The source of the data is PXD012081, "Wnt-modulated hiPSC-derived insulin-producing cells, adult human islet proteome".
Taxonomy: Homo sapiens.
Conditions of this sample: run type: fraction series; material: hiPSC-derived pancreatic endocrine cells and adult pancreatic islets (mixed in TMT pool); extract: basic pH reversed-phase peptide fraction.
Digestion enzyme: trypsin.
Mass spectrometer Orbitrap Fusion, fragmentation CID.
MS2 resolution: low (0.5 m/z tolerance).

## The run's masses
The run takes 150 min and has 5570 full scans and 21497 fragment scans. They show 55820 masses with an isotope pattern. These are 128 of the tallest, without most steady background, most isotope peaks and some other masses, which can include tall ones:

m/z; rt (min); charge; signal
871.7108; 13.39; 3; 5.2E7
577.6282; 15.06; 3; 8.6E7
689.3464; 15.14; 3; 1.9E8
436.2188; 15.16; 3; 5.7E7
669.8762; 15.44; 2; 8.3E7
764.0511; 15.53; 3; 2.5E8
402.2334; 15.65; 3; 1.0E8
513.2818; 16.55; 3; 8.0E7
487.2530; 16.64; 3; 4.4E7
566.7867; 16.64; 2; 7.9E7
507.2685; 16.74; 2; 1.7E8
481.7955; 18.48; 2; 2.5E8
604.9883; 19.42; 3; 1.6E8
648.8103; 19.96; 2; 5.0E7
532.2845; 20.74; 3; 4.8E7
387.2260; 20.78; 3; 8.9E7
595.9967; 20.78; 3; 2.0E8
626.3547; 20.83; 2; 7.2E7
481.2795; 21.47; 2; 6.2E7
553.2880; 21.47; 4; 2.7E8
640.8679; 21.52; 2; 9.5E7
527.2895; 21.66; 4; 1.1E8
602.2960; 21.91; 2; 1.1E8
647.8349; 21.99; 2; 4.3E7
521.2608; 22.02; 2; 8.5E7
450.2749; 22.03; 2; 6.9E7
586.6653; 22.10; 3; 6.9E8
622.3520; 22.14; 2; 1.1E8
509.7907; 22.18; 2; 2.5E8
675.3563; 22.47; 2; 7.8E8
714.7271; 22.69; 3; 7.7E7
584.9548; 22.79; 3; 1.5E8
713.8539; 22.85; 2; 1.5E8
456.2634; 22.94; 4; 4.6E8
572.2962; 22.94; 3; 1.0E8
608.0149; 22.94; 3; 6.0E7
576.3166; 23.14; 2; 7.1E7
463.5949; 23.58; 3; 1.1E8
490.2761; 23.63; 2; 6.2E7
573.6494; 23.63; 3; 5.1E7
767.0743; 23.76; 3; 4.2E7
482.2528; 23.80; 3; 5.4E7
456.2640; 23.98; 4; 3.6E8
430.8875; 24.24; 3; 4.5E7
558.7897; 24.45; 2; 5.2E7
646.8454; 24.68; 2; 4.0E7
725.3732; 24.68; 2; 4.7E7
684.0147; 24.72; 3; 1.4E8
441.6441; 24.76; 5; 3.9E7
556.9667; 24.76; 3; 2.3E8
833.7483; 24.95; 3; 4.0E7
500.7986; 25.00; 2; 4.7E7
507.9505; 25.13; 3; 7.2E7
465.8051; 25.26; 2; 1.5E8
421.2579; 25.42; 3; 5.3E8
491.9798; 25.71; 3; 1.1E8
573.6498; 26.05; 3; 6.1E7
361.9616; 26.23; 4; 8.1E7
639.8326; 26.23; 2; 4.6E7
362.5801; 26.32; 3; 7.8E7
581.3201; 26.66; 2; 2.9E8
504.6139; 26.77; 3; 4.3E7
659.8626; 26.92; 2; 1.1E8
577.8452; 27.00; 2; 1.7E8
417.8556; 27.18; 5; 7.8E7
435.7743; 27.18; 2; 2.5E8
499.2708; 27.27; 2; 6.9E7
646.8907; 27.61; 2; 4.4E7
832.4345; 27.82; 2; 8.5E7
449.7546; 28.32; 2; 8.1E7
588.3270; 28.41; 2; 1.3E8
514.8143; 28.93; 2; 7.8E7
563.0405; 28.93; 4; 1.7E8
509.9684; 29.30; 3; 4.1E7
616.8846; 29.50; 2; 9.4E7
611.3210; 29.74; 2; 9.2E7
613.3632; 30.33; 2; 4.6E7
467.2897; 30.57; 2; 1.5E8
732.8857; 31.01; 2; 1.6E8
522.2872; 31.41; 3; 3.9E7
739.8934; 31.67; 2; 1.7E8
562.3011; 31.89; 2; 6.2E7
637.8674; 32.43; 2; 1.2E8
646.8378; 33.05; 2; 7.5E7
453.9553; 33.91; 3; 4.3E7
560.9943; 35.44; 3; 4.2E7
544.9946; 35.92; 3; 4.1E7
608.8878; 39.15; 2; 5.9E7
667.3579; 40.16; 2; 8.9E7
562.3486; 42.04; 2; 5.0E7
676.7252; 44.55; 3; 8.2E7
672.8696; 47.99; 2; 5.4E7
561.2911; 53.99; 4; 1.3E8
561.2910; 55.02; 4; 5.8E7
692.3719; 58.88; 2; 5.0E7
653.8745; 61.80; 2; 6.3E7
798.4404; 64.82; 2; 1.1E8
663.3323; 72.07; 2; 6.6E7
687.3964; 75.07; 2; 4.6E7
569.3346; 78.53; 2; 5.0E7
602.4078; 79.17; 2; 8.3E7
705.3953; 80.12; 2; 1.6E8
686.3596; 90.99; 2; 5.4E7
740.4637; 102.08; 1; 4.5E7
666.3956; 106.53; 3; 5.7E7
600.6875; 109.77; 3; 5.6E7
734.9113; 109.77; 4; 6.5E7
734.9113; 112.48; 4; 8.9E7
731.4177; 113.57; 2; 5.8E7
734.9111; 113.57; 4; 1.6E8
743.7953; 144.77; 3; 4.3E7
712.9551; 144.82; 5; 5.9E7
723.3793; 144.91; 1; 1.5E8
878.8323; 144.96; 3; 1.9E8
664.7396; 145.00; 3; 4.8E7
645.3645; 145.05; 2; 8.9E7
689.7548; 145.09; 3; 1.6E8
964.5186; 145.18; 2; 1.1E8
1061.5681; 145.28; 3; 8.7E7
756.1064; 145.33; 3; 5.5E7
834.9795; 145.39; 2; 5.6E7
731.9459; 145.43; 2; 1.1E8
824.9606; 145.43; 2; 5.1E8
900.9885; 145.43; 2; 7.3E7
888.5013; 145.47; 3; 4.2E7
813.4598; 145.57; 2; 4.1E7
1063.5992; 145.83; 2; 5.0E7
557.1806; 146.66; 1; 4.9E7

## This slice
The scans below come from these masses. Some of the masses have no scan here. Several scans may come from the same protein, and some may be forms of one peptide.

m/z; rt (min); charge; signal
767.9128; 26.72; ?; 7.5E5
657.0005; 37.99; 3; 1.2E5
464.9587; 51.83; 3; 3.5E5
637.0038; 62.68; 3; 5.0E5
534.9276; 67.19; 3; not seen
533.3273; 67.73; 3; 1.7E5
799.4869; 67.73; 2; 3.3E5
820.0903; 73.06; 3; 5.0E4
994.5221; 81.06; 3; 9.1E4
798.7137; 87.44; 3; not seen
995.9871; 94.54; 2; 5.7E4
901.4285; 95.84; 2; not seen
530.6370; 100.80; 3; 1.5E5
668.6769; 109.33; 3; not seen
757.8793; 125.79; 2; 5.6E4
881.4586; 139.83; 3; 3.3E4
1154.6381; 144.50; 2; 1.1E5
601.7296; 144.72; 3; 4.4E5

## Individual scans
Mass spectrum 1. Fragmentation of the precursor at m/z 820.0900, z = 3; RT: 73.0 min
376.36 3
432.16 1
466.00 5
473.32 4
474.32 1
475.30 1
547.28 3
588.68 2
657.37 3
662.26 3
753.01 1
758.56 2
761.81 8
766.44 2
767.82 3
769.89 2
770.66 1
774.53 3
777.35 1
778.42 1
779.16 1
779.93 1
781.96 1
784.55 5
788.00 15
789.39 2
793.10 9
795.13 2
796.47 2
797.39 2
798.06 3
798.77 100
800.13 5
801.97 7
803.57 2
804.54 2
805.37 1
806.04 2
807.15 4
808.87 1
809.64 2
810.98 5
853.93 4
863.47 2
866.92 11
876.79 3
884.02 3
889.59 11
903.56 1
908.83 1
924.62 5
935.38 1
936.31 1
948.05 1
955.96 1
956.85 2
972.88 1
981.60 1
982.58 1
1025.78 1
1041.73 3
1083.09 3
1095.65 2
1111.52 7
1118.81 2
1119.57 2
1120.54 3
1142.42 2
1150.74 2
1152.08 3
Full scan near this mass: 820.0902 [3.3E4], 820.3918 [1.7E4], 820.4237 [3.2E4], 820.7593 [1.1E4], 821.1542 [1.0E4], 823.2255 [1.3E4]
Interpreted peaks: 376.36 is y1, 774.53 is y5, 466.00 is y6²⁺, 761.81 is y11²⁺, 547.28 is b3
Peptide candidates:
- [TMT6plex]-SDDM[Oxidation]IETVYNDRGEIVK[TMT6plex] (0.90)
Protein: Rho guanine nucleotide exchange factor 10 (ARHGEF10, O15013)

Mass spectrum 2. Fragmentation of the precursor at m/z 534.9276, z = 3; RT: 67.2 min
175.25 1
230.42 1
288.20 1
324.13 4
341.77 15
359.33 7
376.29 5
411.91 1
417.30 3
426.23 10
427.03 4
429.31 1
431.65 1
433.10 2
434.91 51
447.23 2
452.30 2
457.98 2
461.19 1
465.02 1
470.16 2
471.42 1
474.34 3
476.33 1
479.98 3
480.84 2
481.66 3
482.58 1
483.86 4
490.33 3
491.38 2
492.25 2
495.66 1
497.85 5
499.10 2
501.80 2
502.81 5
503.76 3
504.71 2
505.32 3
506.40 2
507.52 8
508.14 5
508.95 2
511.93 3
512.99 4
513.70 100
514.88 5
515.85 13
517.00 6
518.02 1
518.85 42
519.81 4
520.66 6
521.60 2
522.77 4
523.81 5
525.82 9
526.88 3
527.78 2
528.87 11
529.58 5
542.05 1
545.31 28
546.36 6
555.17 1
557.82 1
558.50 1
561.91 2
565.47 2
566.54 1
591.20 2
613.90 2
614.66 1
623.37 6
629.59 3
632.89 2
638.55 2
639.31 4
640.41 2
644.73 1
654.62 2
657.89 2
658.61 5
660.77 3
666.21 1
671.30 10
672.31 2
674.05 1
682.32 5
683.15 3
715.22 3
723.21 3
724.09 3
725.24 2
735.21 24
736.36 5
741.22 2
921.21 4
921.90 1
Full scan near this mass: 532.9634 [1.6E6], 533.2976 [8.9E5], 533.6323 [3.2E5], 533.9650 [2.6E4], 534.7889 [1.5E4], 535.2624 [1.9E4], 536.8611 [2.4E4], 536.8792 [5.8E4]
Interpreted peaks: 545.31 is y4, 682.32 is y5, 341.77 is y5²⁺, 434.91 is y6²⁺, 735.21 is b5, 528.87 is parent-H2O³⁺, 546.36 is y4 isotope, 683.15 is y5 isotope, 736.36 is b5 isotope
Peptide candidates:
- [TMT6plex]-DM[Oxidation]AGDWHWALR (0.99)
Protein: Protein spinster homolog 1 (SPNS1, Q9H2V7)

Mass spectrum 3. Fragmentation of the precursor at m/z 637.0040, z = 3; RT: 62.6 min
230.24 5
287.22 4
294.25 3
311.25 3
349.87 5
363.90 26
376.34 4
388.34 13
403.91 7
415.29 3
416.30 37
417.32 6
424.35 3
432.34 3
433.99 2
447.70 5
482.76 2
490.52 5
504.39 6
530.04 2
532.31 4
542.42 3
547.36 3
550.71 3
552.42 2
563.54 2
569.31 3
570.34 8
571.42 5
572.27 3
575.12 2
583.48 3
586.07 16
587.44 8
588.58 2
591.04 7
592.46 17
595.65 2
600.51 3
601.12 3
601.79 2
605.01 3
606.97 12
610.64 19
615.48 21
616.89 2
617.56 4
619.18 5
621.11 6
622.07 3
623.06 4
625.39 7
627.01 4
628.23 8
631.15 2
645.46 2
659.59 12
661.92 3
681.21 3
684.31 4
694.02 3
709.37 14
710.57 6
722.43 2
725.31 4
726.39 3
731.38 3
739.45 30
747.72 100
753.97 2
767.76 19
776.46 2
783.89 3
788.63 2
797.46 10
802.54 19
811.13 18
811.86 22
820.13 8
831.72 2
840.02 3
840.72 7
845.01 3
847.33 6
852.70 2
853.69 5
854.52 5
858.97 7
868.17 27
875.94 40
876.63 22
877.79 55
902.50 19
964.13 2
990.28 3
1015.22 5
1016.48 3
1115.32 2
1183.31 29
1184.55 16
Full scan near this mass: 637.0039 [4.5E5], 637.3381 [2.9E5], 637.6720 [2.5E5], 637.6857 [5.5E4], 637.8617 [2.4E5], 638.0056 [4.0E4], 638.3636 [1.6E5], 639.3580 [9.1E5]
Interpreted peaks: 432.34 is y4, 739.45 is y6, 902.50 is y7, 747.72 is y13²⁺, 287.22 is b1, 416.30 is b2, 570.34 is b4, 363.90 is b5²⁺, 504.39 is b8²⁺, 586.07 is b9²⁺, 659.59 is b10²⁺, 767.76 is b12²⁺, 868.17 is b14²⁺, 415.29 is y4-NH3, 722.43 is y6-NH3, 709.37 is b5-NH3, 876.63 is b7-H2O, 802.54 is b13-H2O²⁺, 388.34 is a2, 592.46 is y10²⁺ or y5, 811.86 is y14²⁺ or b13²⁺, 417.32 is b2 isotope
Peptide candidates:
- [TMT6plex]-GEPGRPALYFC[Carbamidomethyl]GSIR (0.99)
Protein: 5-hydroxymethyl-dUMP N-hydrolase (DNPH1, O43598)

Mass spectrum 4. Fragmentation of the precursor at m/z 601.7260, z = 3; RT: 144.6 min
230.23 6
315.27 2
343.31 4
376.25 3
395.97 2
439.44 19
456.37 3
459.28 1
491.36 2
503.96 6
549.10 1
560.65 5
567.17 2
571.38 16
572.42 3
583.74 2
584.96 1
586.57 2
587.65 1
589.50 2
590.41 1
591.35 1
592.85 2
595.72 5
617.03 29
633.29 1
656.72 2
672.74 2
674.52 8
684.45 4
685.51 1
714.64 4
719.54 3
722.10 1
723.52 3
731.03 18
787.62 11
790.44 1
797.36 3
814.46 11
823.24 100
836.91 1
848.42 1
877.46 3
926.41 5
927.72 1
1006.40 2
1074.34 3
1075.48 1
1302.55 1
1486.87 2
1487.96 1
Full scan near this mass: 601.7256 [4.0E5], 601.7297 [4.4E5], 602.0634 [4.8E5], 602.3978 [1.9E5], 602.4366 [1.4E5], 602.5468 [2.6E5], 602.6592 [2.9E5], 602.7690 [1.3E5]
Interpreted peaks: 376.25 is y1, 395.97 is y3²⁺, 877.46 is y4, 439.44 is y4²⁺, 503.96 is y5²⁺, 560.65 is y6²⁺, 617.03 is y7²⁺, 674.52 is y8²⁺, 731.03 is y9²⁺, 343.31 is b1, 456.37 is b2, 571.38 is b3, 684.45 is b4, 797.36 is b5, 926.41 is b6, 714.64 is b9²⁺, 315.27 is a1, 595.72 is parent-H2O³⁺, 572.42 is b3 isotope, 685.51 is b4 isotope
Peptide candidates:
- [TMT6plex]-ILDLIESGK[TMT6plex]K[TMT6plex] (0.99)
Protein: Aldehyde dehydrogenase 1A1 (ALDH1A1, P00352)

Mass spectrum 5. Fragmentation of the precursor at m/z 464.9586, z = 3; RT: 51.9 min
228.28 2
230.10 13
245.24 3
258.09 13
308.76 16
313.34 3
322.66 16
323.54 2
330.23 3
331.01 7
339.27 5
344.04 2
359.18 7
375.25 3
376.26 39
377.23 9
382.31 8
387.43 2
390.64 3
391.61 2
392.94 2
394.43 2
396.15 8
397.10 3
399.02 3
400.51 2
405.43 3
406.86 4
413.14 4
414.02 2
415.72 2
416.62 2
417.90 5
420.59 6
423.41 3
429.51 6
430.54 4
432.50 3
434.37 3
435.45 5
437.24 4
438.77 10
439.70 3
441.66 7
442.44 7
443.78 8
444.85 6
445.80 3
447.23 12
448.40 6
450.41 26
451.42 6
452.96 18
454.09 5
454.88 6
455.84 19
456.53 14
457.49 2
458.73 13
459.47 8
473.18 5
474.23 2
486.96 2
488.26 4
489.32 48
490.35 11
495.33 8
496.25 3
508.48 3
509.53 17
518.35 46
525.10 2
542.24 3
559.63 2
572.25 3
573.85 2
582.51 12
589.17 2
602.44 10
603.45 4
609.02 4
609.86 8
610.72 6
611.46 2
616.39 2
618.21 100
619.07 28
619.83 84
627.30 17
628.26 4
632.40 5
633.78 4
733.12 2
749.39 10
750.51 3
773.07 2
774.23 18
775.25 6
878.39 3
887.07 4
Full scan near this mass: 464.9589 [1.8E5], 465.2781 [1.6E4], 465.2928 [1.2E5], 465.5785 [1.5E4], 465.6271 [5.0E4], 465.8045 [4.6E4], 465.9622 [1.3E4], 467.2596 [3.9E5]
Interpreted peaks: 376.26 is y1, 489.32 is y2, 602.44 is y3, 749.39 is y4, 258.09 is b2²⁺, 322.66 is b3²⁺, 452.96 is b5²⁺, 627.30 is b3-NH3, 616.39 is a3, 377.23 is y1 isotope, 490.35 is y2 isotope, 603.45 is y3 isotope, 628.26 is b3-NH3 isotope, 750.51 is y4 isotope
Peptide candidates:
- [TMT6plex]-EREFLLK[TMT6plex] (0.50)
- [TMT6plex]-EREFLIK[TMT6plex] (0.50)
Protein: Regulator of nonsense transcripts 2 (UPF2, Q9HAU5) (or a close relative)

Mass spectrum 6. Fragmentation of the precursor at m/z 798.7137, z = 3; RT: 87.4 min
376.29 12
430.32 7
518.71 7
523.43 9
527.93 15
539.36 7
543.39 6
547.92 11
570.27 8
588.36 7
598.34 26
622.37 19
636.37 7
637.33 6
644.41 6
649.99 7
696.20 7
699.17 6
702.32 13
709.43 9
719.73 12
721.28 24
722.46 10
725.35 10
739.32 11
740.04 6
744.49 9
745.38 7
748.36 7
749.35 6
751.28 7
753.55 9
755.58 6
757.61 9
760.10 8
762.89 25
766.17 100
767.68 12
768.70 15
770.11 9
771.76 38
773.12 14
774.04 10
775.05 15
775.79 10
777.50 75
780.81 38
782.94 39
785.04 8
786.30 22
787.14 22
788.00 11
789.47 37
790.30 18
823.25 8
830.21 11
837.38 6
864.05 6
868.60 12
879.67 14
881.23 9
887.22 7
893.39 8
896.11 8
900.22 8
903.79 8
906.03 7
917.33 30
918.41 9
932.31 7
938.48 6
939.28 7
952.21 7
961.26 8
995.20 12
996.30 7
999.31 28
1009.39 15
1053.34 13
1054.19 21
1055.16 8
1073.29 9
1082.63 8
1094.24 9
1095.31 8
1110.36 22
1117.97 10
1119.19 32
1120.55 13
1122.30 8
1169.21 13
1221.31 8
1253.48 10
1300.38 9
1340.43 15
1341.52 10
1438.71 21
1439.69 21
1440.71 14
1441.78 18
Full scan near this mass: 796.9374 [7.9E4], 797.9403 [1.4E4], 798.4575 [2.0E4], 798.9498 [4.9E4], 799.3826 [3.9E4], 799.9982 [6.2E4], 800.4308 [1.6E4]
Interpreted peaks: 588.36 is y4, 702.32 is y5, 830.21 is y6, 917.33 is y7, 527.93 is y8²⁺, 1300.38 is y10, 757.61 is y12²⁺, 837.38 is y13²⁺, 622.37 is b3, 721.28 is b4, 881.23 is b5, 995.20 is b6, 1340.43 is b9, 739.32 is b10²⁺, 782.94 is b11²⁺, 903.79 is b13²⁺, 1110.36 is b16²⁺, 570.27 is y4-H2O, 518.71 is y8-H2O²⁺, 748.36 is y12-H2O²⁺, 1054.19 is b15²⁺ or y8, 722.46 is b4 isotope, 918.41 is y7 isotope, 996.30 is b6 isotope, 1341.52 is b9 isotope
Peptide candidates:
- [TMT6plex]-TYQVC[Carbamidomethyl]NVMDHSQNNWLR (0.99)
Protein: Ephrin type-A receptor 3 (EPHA3, P29320)

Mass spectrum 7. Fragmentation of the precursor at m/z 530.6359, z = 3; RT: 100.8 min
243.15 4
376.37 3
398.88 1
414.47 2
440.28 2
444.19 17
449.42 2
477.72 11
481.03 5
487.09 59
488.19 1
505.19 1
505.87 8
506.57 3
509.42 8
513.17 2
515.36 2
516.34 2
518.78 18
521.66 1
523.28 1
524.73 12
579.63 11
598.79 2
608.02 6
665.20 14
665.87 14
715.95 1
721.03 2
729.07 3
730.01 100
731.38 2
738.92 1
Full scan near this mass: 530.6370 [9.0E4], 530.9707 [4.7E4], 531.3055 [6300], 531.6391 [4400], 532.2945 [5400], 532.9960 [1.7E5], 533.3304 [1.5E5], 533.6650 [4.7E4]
Interpreted peaks: none
Peptide candidates: unassigned

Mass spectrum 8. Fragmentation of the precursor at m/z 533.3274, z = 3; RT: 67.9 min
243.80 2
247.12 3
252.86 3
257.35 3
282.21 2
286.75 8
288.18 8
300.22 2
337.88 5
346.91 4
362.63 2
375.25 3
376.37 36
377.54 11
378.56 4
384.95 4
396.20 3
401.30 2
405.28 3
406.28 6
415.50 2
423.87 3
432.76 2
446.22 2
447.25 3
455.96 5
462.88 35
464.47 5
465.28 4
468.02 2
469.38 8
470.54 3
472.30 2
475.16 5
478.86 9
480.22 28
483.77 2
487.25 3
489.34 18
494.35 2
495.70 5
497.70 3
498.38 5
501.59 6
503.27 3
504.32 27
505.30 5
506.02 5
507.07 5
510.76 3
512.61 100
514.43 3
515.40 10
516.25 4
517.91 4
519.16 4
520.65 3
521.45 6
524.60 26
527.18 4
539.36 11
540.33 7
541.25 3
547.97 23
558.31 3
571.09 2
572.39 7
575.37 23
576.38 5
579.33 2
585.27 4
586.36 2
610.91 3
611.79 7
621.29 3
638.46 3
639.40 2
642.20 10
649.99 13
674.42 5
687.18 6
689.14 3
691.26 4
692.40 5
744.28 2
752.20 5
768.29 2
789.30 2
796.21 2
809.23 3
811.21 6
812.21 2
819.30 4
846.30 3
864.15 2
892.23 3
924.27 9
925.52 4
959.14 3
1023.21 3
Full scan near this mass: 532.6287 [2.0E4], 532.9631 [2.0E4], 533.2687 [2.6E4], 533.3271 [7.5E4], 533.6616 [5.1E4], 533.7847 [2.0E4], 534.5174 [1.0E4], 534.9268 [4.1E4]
Interpreted peaks: 376.37 is y1, 504.32 is y2, 575.37 is y3, 674.42 is y4, 585.27 is b3, 462.88 is b6²⁺, 512.61 is b7²⁺, 547.97 is b8²⁺, 377.54 is y1 isotope, 505.30 is y2 isotope, 576.38 is y3 isotope
Peptide candidates:
- [TMT6plex]-LNQPELVAQK[TMT6plex] (0.99)
Protein: GA-binding protein alpha chain (GABPA, Q06546)

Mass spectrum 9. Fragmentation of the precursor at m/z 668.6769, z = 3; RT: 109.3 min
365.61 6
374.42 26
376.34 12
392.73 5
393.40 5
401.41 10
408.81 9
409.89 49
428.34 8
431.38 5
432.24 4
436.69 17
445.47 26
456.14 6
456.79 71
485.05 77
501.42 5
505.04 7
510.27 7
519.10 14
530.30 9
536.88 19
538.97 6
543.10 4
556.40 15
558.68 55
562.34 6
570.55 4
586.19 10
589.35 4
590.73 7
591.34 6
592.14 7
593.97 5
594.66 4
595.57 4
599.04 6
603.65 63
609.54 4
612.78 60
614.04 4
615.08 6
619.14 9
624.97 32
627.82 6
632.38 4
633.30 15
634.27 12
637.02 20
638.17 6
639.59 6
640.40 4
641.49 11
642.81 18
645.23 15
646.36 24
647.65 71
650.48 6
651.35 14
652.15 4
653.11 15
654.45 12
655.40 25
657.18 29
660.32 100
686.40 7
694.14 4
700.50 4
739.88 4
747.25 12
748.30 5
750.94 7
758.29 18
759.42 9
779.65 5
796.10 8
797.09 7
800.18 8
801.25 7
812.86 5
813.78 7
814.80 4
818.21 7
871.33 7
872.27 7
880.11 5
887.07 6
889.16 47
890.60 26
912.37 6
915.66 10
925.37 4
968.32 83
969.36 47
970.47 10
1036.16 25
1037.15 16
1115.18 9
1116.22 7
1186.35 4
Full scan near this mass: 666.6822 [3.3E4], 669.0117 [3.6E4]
Interpreted peaks: 530.30 is y4, 645.23 is y5, 758.29 is y6, 968.32 is y8, 485.05 is y8²⁺, 1186.35 is y10, 686.40 is y12²⁺, 519.10 is b3, 633.30 is b4, 747.25 is b5, 818.21 is b6, 889.16 is b7, 1036.16 is b8, 915.66 is b15²⁺, 800.18 is b6-H2O, 748.30 is b5 isotope, 759.42 is y6 isotope, 969.36 is y8 isotope, 1037.15 is b8 isotope
Peptide candidates:
- [TMT6plex]-DSSNNAAFPILDHFAR (0.99)
Protein: Serine/threonine-protein kinase LMTK2 (LMTK2, Q8IWU2)

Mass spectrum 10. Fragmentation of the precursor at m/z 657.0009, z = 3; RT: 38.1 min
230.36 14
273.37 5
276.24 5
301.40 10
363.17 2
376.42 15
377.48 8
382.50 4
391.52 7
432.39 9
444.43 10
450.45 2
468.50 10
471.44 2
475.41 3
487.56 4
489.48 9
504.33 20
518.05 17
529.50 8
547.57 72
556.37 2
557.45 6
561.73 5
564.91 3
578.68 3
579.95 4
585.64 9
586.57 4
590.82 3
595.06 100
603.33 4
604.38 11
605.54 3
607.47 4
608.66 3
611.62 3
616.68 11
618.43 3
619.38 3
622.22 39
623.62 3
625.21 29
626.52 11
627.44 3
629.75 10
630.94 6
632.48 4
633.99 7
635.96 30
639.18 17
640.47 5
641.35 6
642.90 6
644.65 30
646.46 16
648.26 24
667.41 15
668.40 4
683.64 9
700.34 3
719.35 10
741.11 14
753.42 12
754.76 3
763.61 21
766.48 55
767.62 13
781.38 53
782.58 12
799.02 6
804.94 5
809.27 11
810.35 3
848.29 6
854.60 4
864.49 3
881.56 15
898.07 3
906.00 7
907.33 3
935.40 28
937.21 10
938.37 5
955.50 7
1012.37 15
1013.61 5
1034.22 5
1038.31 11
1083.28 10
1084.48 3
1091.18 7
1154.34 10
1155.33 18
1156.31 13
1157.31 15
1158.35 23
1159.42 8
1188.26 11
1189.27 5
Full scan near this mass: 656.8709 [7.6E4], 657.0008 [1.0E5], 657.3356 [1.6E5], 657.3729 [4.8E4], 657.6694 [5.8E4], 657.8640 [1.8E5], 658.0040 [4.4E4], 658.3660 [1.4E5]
Interpreted peaks: 489.48 is y4, 604.38 is y5, 719.35 is y6, 848.29 is y7, 595.06 is y11²⁺, 763.61 is y14²⁺, 547.57 is y15³⁺, 444.43 is b2, 557.45 is b3, 644.65 is b4, 781.38 is b5, 683.64 is b11²⁺, 741.11 is b12²⁺, 804.94 is b13²⁺, 854.60 is b14²⁺, 898.07 is b15²⁺, 753.42 is a5, 468.50 is y8²⁺ or b7²⁺, 518.05 is b8²⁺ or y9²⁺, 935.40 is y8 or b7, 605.54 is y5 isotope, 782.58 is b5 isotope
Peptide candidates:
- [TMT6plex]-VDLSHPGVSEDDQVSR (0.99)
Protein: UDP-glucose 6-dehydrogenase (UGDH, O60701)

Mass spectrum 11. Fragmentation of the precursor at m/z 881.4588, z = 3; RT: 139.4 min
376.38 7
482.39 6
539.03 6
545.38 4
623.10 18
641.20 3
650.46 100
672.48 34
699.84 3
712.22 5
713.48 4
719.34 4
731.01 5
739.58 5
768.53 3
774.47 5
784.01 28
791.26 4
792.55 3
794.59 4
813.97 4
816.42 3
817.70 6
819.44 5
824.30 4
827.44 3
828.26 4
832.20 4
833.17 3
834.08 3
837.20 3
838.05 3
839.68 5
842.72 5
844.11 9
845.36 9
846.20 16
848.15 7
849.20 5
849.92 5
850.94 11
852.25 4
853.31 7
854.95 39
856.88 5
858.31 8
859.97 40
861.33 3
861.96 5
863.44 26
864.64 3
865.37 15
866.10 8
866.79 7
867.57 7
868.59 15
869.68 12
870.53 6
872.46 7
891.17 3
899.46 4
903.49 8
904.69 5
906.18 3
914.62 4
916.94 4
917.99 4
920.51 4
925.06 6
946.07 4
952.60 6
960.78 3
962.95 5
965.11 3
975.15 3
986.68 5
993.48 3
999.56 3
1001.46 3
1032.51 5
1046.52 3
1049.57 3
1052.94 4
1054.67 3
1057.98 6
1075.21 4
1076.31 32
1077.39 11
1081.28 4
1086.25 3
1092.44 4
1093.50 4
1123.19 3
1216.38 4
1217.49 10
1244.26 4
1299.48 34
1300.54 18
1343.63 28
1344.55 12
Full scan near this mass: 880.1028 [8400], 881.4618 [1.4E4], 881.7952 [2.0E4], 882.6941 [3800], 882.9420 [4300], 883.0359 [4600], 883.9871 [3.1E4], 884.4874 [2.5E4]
Interpreted peaks: 832.20 is y5, 1299.48 is y10, 650.46 is y10²⁺, 784.01 is y13²⁺, 866.10 is b6, 1076.31 is b8, 623.10 is b10²⁺, 1343.63 is b11, 672.48 is b11²⁺, 1077.39 is b8 isotope, 1300.54 is y10 isotope, 1344.55 is b11 isotope
Peptide candidates:
- [TMT6plex]-ESGTDFPIPAVPPGTDPETEK[TMT6plex] (0.60)
Protein: Septin-4 (SEPTIN4, O43236), if the peptide is right

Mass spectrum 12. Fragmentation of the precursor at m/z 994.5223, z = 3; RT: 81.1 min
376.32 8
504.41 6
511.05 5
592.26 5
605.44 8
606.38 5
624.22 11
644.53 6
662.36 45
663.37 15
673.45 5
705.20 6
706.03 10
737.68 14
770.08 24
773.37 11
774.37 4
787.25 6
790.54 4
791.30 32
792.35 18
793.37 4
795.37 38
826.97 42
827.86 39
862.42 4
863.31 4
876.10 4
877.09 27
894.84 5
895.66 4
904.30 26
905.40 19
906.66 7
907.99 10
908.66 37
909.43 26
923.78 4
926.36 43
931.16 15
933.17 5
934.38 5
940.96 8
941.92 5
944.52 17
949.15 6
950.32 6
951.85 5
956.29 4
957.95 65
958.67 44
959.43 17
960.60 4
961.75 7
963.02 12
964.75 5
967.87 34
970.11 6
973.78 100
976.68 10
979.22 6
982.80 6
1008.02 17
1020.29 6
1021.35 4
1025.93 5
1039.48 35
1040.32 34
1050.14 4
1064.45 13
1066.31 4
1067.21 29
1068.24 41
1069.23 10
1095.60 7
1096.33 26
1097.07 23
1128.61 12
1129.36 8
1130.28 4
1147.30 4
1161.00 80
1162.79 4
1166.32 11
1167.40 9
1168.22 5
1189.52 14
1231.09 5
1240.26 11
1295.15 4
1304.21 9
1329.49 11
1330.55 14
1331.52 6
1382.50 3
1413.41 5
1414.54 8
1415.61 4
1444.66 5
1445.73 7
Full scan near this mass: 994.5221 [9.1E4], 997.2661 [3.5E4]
Interpreted peaks: 376.32 is y1, 662.36 is y4, 791.30 is y5, 904.30 is y6, 1067.21 is y7, 1166.32 is y8, 1329.49 is y9, 1444.66 is y10, 862.42 is b3, 624.22 is b7²⁺, 826.97 is b10²⁺, 908.66 is b11²⁺, 957.95 is b12²⁺, 1039.48 is b13²⁺, 1096.33 is b14²⁺, 1161.00 is b15²⁺, 773.37 is y5-H2O, 663.37 is y4 isotope, 792.35 is y5 isotope, 905.40 is y6 isotope, 1167.40 is y8 isotope
Peptide candidates:
- [TMT6plex]-K[TMT6plex]M[Oxidation]QASPEYQDYVYLEGTQK[TMT6plex] (0.99)
Protein: Rho GTPase-activating protein 35 (ARHGAP35, Q9NRY4)

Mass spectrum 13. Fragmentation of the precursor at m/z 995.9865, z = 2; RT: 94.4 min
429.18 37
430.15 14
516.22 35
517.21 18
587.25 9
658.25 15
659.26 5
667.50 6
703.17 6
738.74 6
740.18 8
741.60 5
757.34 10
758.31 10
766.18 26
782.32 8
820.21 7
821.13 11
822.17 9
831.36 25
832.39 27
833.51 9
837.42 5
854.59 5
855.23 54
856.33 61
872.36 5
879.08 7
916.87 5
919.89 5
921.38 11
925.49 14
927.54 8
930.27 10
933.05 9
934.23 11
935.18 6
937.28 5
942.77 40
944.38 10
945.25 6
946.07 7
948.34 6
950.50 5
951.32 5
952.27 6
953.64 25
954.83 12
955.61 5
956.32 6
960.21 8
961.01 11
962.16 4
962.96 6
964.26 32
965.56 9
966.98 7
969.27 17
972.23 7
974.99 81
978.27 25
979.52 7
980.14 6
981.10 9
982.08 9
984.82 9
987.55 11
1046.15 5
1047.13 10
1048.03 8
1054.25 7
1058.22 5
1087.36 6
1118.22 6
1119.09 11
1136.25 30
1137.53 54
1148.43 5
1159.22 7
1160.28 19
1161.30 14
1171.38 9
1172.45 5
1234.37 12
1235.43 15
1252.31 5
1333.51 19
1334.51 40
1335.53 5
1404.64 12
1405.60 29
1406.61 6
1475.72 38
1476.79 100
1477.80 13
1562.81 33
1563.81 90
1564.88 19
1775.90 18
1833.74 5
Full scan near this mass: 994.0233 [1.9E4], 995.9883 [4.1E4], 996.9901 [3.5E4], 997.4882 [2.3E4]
Interpreted peaks: 429.18 is y4, 516.22 is y5, 587.25 is y6, 658.25 is y7, 757.34 is y8, 942.77 is y10, 1136.25 is y12, 740.18 is b4, 855.23 is b5, 952.27 is b6, 1333.51 is b10, 1404.64 is b11, 1475.72 is b12, 1562.81 is b13, 925.49 is y10-NH3, 837.42 is b5-H2O, 1234.37 is b9 or y13-NH3, 430.15 is y4 isotope, 659.26 is y7 isotope
Peptide candidates:
- [TMT6plex]-YFEADPPGQVAASPDPT (0.99)
Protein: 5-hydroxymethyl-dUMP N-hydrolase (DNPH1, O43598)

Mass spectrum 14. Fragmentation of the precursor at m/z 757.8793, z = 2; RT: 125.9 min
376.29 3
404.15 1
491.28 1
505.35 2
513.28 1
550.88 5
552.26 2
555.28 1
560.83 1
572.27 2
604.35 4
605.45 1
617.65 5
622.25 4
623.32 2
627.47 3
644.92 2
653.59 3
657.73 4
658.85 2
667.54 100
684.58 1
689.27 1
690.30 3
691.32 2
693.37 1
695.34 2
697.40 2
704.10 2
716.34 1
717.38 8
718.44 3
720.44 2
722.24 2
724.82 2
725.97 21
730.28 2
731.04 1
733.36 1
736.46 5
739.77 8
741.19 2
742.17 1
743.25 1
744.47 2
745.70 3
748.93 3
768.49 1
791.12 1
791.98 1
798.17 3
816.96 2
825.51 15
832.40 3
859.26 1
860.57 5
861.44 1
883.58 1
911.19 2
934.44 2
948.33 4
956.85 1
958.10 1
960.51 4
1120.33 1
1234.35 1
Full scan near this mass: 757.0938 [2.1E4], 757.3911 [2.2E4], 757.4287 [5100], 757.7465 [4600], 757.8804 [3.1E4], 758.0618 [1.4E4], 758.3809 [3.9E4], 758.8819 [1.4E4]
Interpreted peaks: 798.17 is y6, 604.35 is b3, 717.38 is b4, 832.40 is b5, 960.51 is b6, 748.93 is parent-H2O²⁺, 605.45 is b3 isotope, 718.44 is b4 isotope
Peptide candidates:
- [TMT6plex]-NFILDQC[Carbamidomethyl]NVY (0.90)
Protein: Heterogeneous nuclear ribonucleoprotein U-like protein 2 (HNRNPUL2, Q1KMD3)

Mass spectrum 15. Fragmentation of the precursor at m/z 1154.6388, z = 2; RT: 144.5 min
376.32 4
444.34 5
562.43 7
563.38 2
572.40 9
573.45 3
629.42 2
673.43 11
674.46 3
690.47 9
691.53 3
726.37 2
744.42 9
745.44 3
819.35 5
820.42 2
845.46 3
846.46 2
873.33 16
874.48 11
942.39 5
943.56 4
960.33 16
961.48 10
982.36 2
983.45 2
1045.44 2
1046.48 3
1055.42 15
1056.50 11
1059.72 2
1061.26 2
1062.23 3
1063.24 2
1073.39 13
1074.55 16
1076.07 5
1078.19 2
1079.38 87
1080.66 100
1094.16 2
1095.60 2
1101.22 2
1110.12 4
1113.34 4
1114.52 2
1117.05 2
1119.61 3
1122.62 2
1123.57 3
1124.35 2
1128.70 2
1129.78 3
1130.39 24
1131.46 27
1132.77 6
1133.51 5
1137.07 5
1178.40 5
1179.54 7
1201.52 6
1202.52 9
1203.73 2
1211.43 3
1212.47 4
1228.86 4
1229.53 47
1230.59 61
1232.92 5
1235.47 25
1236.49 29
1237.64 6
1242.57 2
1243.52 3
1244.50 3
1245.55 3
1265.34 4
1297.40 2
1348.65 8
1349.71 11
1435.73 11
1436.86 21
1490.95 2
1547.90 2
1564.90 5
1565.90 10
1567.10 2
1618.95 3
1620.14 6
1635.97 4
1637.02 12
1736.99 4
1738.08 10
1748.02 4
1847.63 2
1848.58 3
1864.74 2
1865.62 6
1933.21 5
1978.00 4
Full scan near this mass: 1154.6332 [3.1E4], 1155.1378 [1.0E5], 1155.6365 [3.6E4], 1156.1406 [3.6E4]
Interpreted peaks: 819.35 is y4, 982.36 is y5, 1079.38 is y6, 1178.40 is y7, 1235.47 is y8, 1348.65 is y9, 1435.73 is y10, 1864.74 is y14, 1978.00 is y15, 572.40 is b3, 673.43 is b4, 744.42 is b5, 873.33 is b6, 960.33 is b7, 1073.39 is b8, 1130.39 is b9, 1229.53 is b10, 726.37 is b5-H2O, 942.39 is b7-H2O, 1055.42 is b8-H2O, 1211.43 is b10-H2O, 1212.47 is b10-NH3, 845.46 is a6, 1045.44 is a8, 1201.52 is a10, 573.45 is b3 isotope, 674.46 is b4 isotope, 745.44 is b5 isotope, 820.42 is y4 isotope, 874.48 is b6 isotope, 943.56 is b7-H2O isotope, 961.48 is b7 isotope, 1056.50 is b8-H2O isotope
Peptide candidates:
- [TMT6plex]-TIQTAESLGVPYEQWK[TMT6plex] (0.99)
Protein: 6-phosphofructo-2-kinase/fructose-2,6-bisphosphatase 2 (PFKFB2, O60825)

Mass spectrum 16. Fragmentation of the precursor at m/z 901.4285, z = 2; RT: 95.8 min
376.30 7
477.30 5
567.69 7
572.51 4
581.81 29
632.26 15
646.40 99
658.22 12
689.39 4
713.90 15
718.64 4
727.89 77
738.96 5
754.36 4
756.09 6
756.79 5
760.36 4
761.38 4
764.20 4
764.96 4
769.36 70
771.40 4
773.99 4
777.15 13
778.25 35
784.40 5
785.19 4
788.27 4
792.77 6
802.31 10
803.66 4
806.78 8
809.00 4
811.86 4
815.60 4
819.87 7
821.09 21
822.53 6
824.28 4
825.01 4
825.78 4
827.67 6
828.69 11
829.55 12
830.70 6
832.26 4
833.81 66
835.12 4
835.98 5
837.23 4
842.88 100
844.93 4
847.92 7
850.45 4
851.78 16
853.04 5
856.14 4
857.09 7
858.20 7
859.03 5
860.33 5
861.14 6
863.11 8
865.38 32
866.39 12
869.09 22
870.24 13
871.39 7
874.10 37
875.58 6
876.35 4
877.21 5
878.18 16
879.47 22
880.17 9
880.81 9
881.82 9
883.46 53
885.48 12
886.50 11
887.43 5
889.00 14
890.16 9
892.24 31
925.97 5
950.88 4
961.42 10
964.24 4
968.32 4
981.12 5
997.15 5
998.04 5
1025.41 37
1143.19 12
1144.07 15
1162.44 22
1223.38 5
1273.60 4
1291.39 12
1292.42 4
Interpreted peaks: 777.15 is y6, 658.22 is b4, 821.09 is b5, 878.18 is b6, 1025.41 is b7, 1162.44 is b8, 581.81 is b8²⁺, 1291.39 is b9, 646.40 is b9²⁺, 727.89 is b10²⁺, 778.25 is b11²⁺, 842.88 is b12²⁺, 860.33 is b6-H2O, 892.24 is parent-H2O²⁺, 1292.42 is b9 isotope
Peptide candidates:
- [TMT6plex]-ELGEYGFHEYTEV (0.99)
Protein: Aldehyde dehydrogenase 1A1 (ALDH1A1, P00352)

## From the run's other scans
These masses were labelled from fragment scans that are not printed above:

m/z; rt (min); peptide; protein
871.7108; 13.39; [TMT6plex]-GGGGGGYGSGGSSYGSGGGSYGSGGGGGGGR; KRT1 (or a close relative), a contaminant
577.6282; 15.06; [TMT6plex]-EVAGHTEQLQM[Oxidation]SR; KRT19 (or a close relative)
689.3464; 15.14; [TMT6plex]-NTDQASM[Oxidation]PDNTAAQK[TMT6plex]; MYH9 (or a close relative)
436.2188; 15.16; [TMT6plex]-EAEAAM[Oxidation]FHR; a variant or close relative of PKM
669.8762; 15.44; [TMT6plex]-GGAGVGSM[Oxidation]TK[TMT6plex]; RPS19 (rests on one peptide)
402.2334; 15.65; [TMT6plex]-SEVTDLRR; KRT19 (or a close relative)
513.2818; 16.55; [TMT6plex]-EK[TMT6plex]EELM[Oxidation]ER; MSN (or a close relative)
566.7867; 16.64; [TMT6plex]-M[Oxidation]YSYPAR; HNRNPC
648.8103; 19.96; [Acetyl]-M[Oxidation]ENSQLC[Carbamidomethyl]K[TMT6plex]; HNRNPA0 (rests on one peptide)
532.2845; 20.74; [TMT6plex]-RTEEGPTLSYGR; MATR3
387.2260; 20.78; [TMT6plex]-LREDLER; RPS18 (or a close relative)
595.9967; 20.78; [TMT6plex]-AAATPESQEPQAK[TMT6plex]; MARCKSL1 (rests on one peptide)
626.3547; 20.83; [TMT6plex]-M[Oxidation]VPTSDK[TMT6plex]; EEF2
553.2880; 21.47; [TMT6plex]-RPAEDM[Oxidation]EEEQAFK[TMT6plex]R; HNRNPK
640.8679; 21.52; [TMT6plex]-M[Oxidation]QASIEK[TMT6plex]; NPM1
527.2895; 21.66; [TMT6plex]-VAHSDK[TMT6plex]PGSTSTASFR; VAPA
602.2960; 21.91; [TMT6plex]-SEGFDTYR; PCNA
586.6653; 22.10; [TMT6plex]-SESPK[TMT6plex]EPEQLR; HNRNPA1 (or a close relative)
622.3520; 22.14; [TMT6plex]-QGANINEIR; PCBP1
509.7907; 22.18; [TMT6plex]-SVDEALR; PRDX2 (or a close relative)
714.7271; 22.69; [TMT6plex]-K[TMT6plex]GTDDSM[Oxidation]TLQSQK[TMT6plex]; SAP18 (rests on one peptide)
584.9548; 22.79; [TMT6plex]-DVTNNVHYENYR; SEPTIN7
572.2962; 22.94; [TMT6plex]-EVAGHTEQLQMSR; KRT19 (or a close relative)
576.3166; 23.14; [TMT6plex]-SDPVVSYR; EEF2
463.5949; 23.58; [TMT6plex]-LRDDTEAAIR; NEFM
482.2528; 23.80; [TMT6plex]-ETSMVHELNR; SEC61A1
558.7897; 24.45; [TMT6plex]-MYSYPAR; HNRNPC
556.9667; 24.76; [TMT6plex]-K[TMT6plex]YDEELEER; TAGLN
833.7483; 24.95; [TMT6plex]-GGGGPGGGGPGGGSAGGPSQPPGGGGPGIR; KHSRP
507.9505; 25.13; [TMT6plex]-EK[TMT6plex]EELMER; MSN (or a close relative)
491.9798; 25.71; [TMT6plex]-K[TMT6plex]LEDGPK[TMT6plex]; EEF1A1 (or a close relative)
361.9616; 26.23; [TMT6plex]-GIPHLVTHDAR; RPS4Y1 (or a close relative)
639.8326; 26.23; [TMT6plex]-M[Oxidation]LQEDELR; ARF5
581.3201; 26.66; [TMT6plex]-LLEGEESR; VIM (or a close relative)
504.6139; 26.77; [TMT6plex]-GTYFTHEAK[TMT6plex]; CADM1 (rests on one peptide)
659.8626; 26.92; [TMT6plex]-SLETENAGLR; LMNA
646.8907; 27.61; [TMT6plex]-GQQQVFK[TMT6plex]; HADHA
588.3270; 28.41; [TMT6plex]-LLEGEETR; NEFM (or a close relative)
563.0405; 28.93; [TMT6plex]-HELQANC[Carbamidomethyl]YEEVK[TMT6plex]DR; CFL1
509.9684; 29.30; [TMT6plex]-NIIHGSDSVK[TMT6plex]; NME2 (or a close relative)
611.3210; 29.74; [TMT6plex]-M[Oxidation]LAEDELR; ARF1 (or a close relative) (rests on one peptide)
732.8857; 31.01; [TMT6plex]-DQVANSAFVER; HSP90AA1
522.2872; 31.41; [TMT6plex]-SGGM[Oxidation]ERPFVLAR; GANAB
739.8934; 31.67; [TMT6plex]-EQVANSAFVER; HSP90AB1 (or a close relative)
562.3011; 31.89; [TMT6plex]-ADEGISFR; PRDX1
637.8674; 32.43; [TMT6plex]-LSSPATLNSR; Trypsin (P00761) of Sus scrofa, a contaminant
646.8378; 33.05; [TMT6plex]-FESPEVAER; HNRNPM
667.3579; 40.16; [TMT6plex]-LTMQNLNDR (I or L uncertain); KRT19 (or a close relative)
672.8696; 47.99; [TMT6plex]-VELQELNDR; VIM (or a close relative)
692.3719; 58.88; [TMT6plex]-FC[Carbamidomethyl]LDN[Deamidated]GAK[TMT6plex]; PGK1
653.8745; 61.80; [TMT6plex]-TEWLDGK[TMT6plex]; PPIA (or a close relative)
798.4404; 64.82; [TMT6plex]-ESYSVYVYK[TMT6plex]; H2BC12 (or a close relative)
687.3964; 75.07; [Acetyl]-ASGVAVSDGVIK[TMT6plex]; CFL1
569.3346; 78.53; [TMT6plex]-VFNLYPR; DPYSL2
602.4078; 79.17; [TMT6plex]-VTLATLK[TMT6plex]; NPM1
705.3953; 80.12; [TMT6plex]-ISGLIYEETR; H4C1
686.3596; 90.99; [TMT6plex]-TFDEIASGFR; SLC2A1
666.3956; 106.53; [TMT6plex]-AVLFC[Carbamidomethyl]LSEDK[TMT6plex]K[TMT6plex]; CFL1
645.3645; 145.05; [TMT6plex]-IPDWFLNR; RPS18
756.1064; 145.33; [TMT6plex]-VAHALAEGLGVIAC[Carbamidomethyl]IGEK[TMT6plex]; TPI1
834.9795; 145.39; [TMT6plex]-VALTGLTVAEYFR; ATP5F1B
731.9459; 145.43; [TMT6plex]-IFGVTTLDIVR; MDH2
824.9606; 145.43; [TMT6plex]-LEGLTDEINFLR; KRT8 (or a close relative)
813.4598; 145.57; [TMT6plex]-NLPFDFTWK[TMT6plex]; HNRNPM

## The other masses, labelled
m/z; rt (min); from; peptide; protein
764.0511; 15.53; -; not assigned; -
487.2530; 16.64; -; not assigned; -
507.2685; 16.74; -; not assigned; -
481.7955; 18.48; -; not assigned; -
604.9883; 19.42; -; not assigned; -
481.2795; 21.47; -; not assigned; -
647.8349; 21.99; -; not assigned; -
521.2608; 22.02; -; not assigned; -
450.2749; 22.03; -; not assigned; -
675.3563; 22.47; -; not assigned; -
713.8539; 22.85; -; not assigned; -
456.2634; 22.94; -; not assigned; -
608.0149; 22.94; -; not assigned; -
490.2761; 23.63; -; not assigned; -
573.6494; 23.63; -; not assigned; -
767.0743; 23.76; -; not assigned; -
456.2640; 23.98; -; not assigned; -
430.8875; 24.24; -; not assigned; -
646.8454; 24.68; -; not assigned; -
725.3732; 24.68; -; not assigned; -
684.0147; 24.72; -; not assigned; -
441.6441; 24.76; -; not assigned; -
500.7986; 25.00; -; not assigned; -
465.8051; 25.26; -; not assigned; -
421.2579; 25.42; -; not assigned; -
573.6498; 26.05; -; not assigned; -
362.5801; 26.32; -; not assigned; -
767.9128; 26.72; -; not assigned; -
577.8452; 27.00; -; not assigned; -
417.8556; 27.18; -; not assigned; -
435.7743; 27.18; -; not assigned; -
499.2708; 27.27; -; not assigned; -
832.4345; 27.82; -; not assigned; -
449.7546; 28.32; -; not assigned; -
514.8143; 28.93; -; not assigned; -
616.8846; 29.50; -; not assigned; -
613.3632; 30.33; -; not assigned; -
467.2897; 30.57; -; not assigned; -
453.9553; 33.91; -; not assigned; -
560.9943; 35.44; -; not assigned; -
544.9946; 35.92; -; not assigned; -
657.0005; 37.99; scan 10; [TMT6plex]-VDLSHPGVSEDDQVSR; UGDH
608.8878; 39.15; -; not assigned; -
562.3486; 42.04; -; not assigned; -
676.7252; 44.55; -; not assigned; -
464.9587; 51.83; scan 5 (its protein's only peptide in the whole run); [TMT6plex]-EREFLLK[TMT6plex] (I or L uncertain); UPF2 (or a close relative) (rests on one peptide)
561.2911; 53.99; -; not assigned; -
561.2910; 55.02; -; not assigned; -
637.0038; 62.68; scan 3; [TMT6plex]-GEPGRPALYFC[Carbamidomethyl]GSIR; DNPH1
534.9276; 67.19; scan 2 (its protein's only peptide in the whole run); [TMT6plex]-DM[Oxidation]AGDWHWALR; SPNS1 (rests on one peptide)
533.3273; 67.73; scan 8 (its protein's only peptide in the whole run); [TMT6plex]-LNQPELVAQK[TMT6plex]; GABPA (rests on one peptide)
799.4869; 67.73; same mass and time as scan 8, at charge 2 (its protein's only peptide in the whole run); [TMT6plex]-LNQPELVAQK[TMT6plex]; GABPA (rests on one peptide)
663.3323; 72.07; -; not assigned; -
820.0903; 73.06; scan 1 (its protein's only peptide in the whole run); [TMT6plex]-SDDM[Oxidation]IETVYNDRGEIVK[TMT6plex]; ARHGEF10 (rests on one peptide)
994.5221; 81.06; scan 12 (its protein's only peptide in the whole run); [TMT6plex]-K[TMT6plex]M[Oxidation]QASPEYQDYVYLEGTQK[TMT6plex]; ARHGAP35 (rests on one peptide)
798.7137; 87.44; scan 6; [TMT6plex]-TYQVC[Carbamidomethyl]NVMDHSQNNWLR; EPHA3
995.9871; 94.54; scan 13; [TMT6plex]-YFEADPPGQVAASPDPT; DNPH1
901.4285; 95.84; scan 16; [TMT6plex]-ELGEYGFHEYTEV; ALDH1A1
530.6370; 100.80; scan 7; not assigned; -
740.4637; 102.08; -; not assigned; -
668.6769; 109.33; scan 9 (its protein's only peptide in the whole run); [TMT6plex]-DSSNNAAFPILDHFAR; LMTK2 (rests on one peptide)
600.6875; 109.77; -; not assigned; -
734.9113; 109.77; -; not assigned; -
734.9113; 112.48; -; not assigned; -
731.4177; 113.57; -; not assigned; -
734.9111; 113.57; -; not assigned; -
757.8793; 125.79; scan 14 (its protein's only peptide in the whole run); [TMT6plex]-NFILDQC[Carbamidomethyl]NVY; HNRNPUL2 (rests on one peptide)
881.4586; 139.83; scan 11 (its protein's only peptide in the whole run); [TMT6plex]-ESGTDFPIPAVPPGTDPETEK[TMT6plex] (uncertain); SEPTIN4, if the peptide is right (rests on one peptide)
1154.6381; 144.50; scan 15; [TMT6plex]-TIQTAESLGVPYEQWK[TMT6plex]; PFKFB2
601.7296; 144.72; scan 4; [TMT6plex]-ILDLIESGK[TMT6plex]K[TMT6plex]; ALDH1A1
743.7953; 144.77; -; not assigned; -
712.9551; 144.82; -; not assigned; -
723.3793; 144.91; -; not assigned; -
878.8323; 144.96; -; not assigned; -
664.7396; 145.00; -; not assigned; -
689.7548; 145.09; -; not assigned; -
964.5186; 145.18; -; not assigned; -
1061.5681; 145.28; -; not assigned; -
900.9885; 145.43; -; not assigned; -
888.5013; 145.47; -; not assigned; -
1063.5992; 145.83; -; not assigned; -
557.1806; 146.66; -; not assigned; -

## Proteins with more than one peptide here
- Scans 3 and 13: 2 peptides of 5-hydroxymethyl-dUMP N-hydrolase (DNPH1, O43598). These scans cover residues 16-30 and 157-173 of its 174 residues.
- Scans 4 and 16: 2 peptides of Aldehyde dehydrogenase 1A1 (ALDH1A1, P00352). These scans cover residues 354-363 and 477-489 of its 501 residues.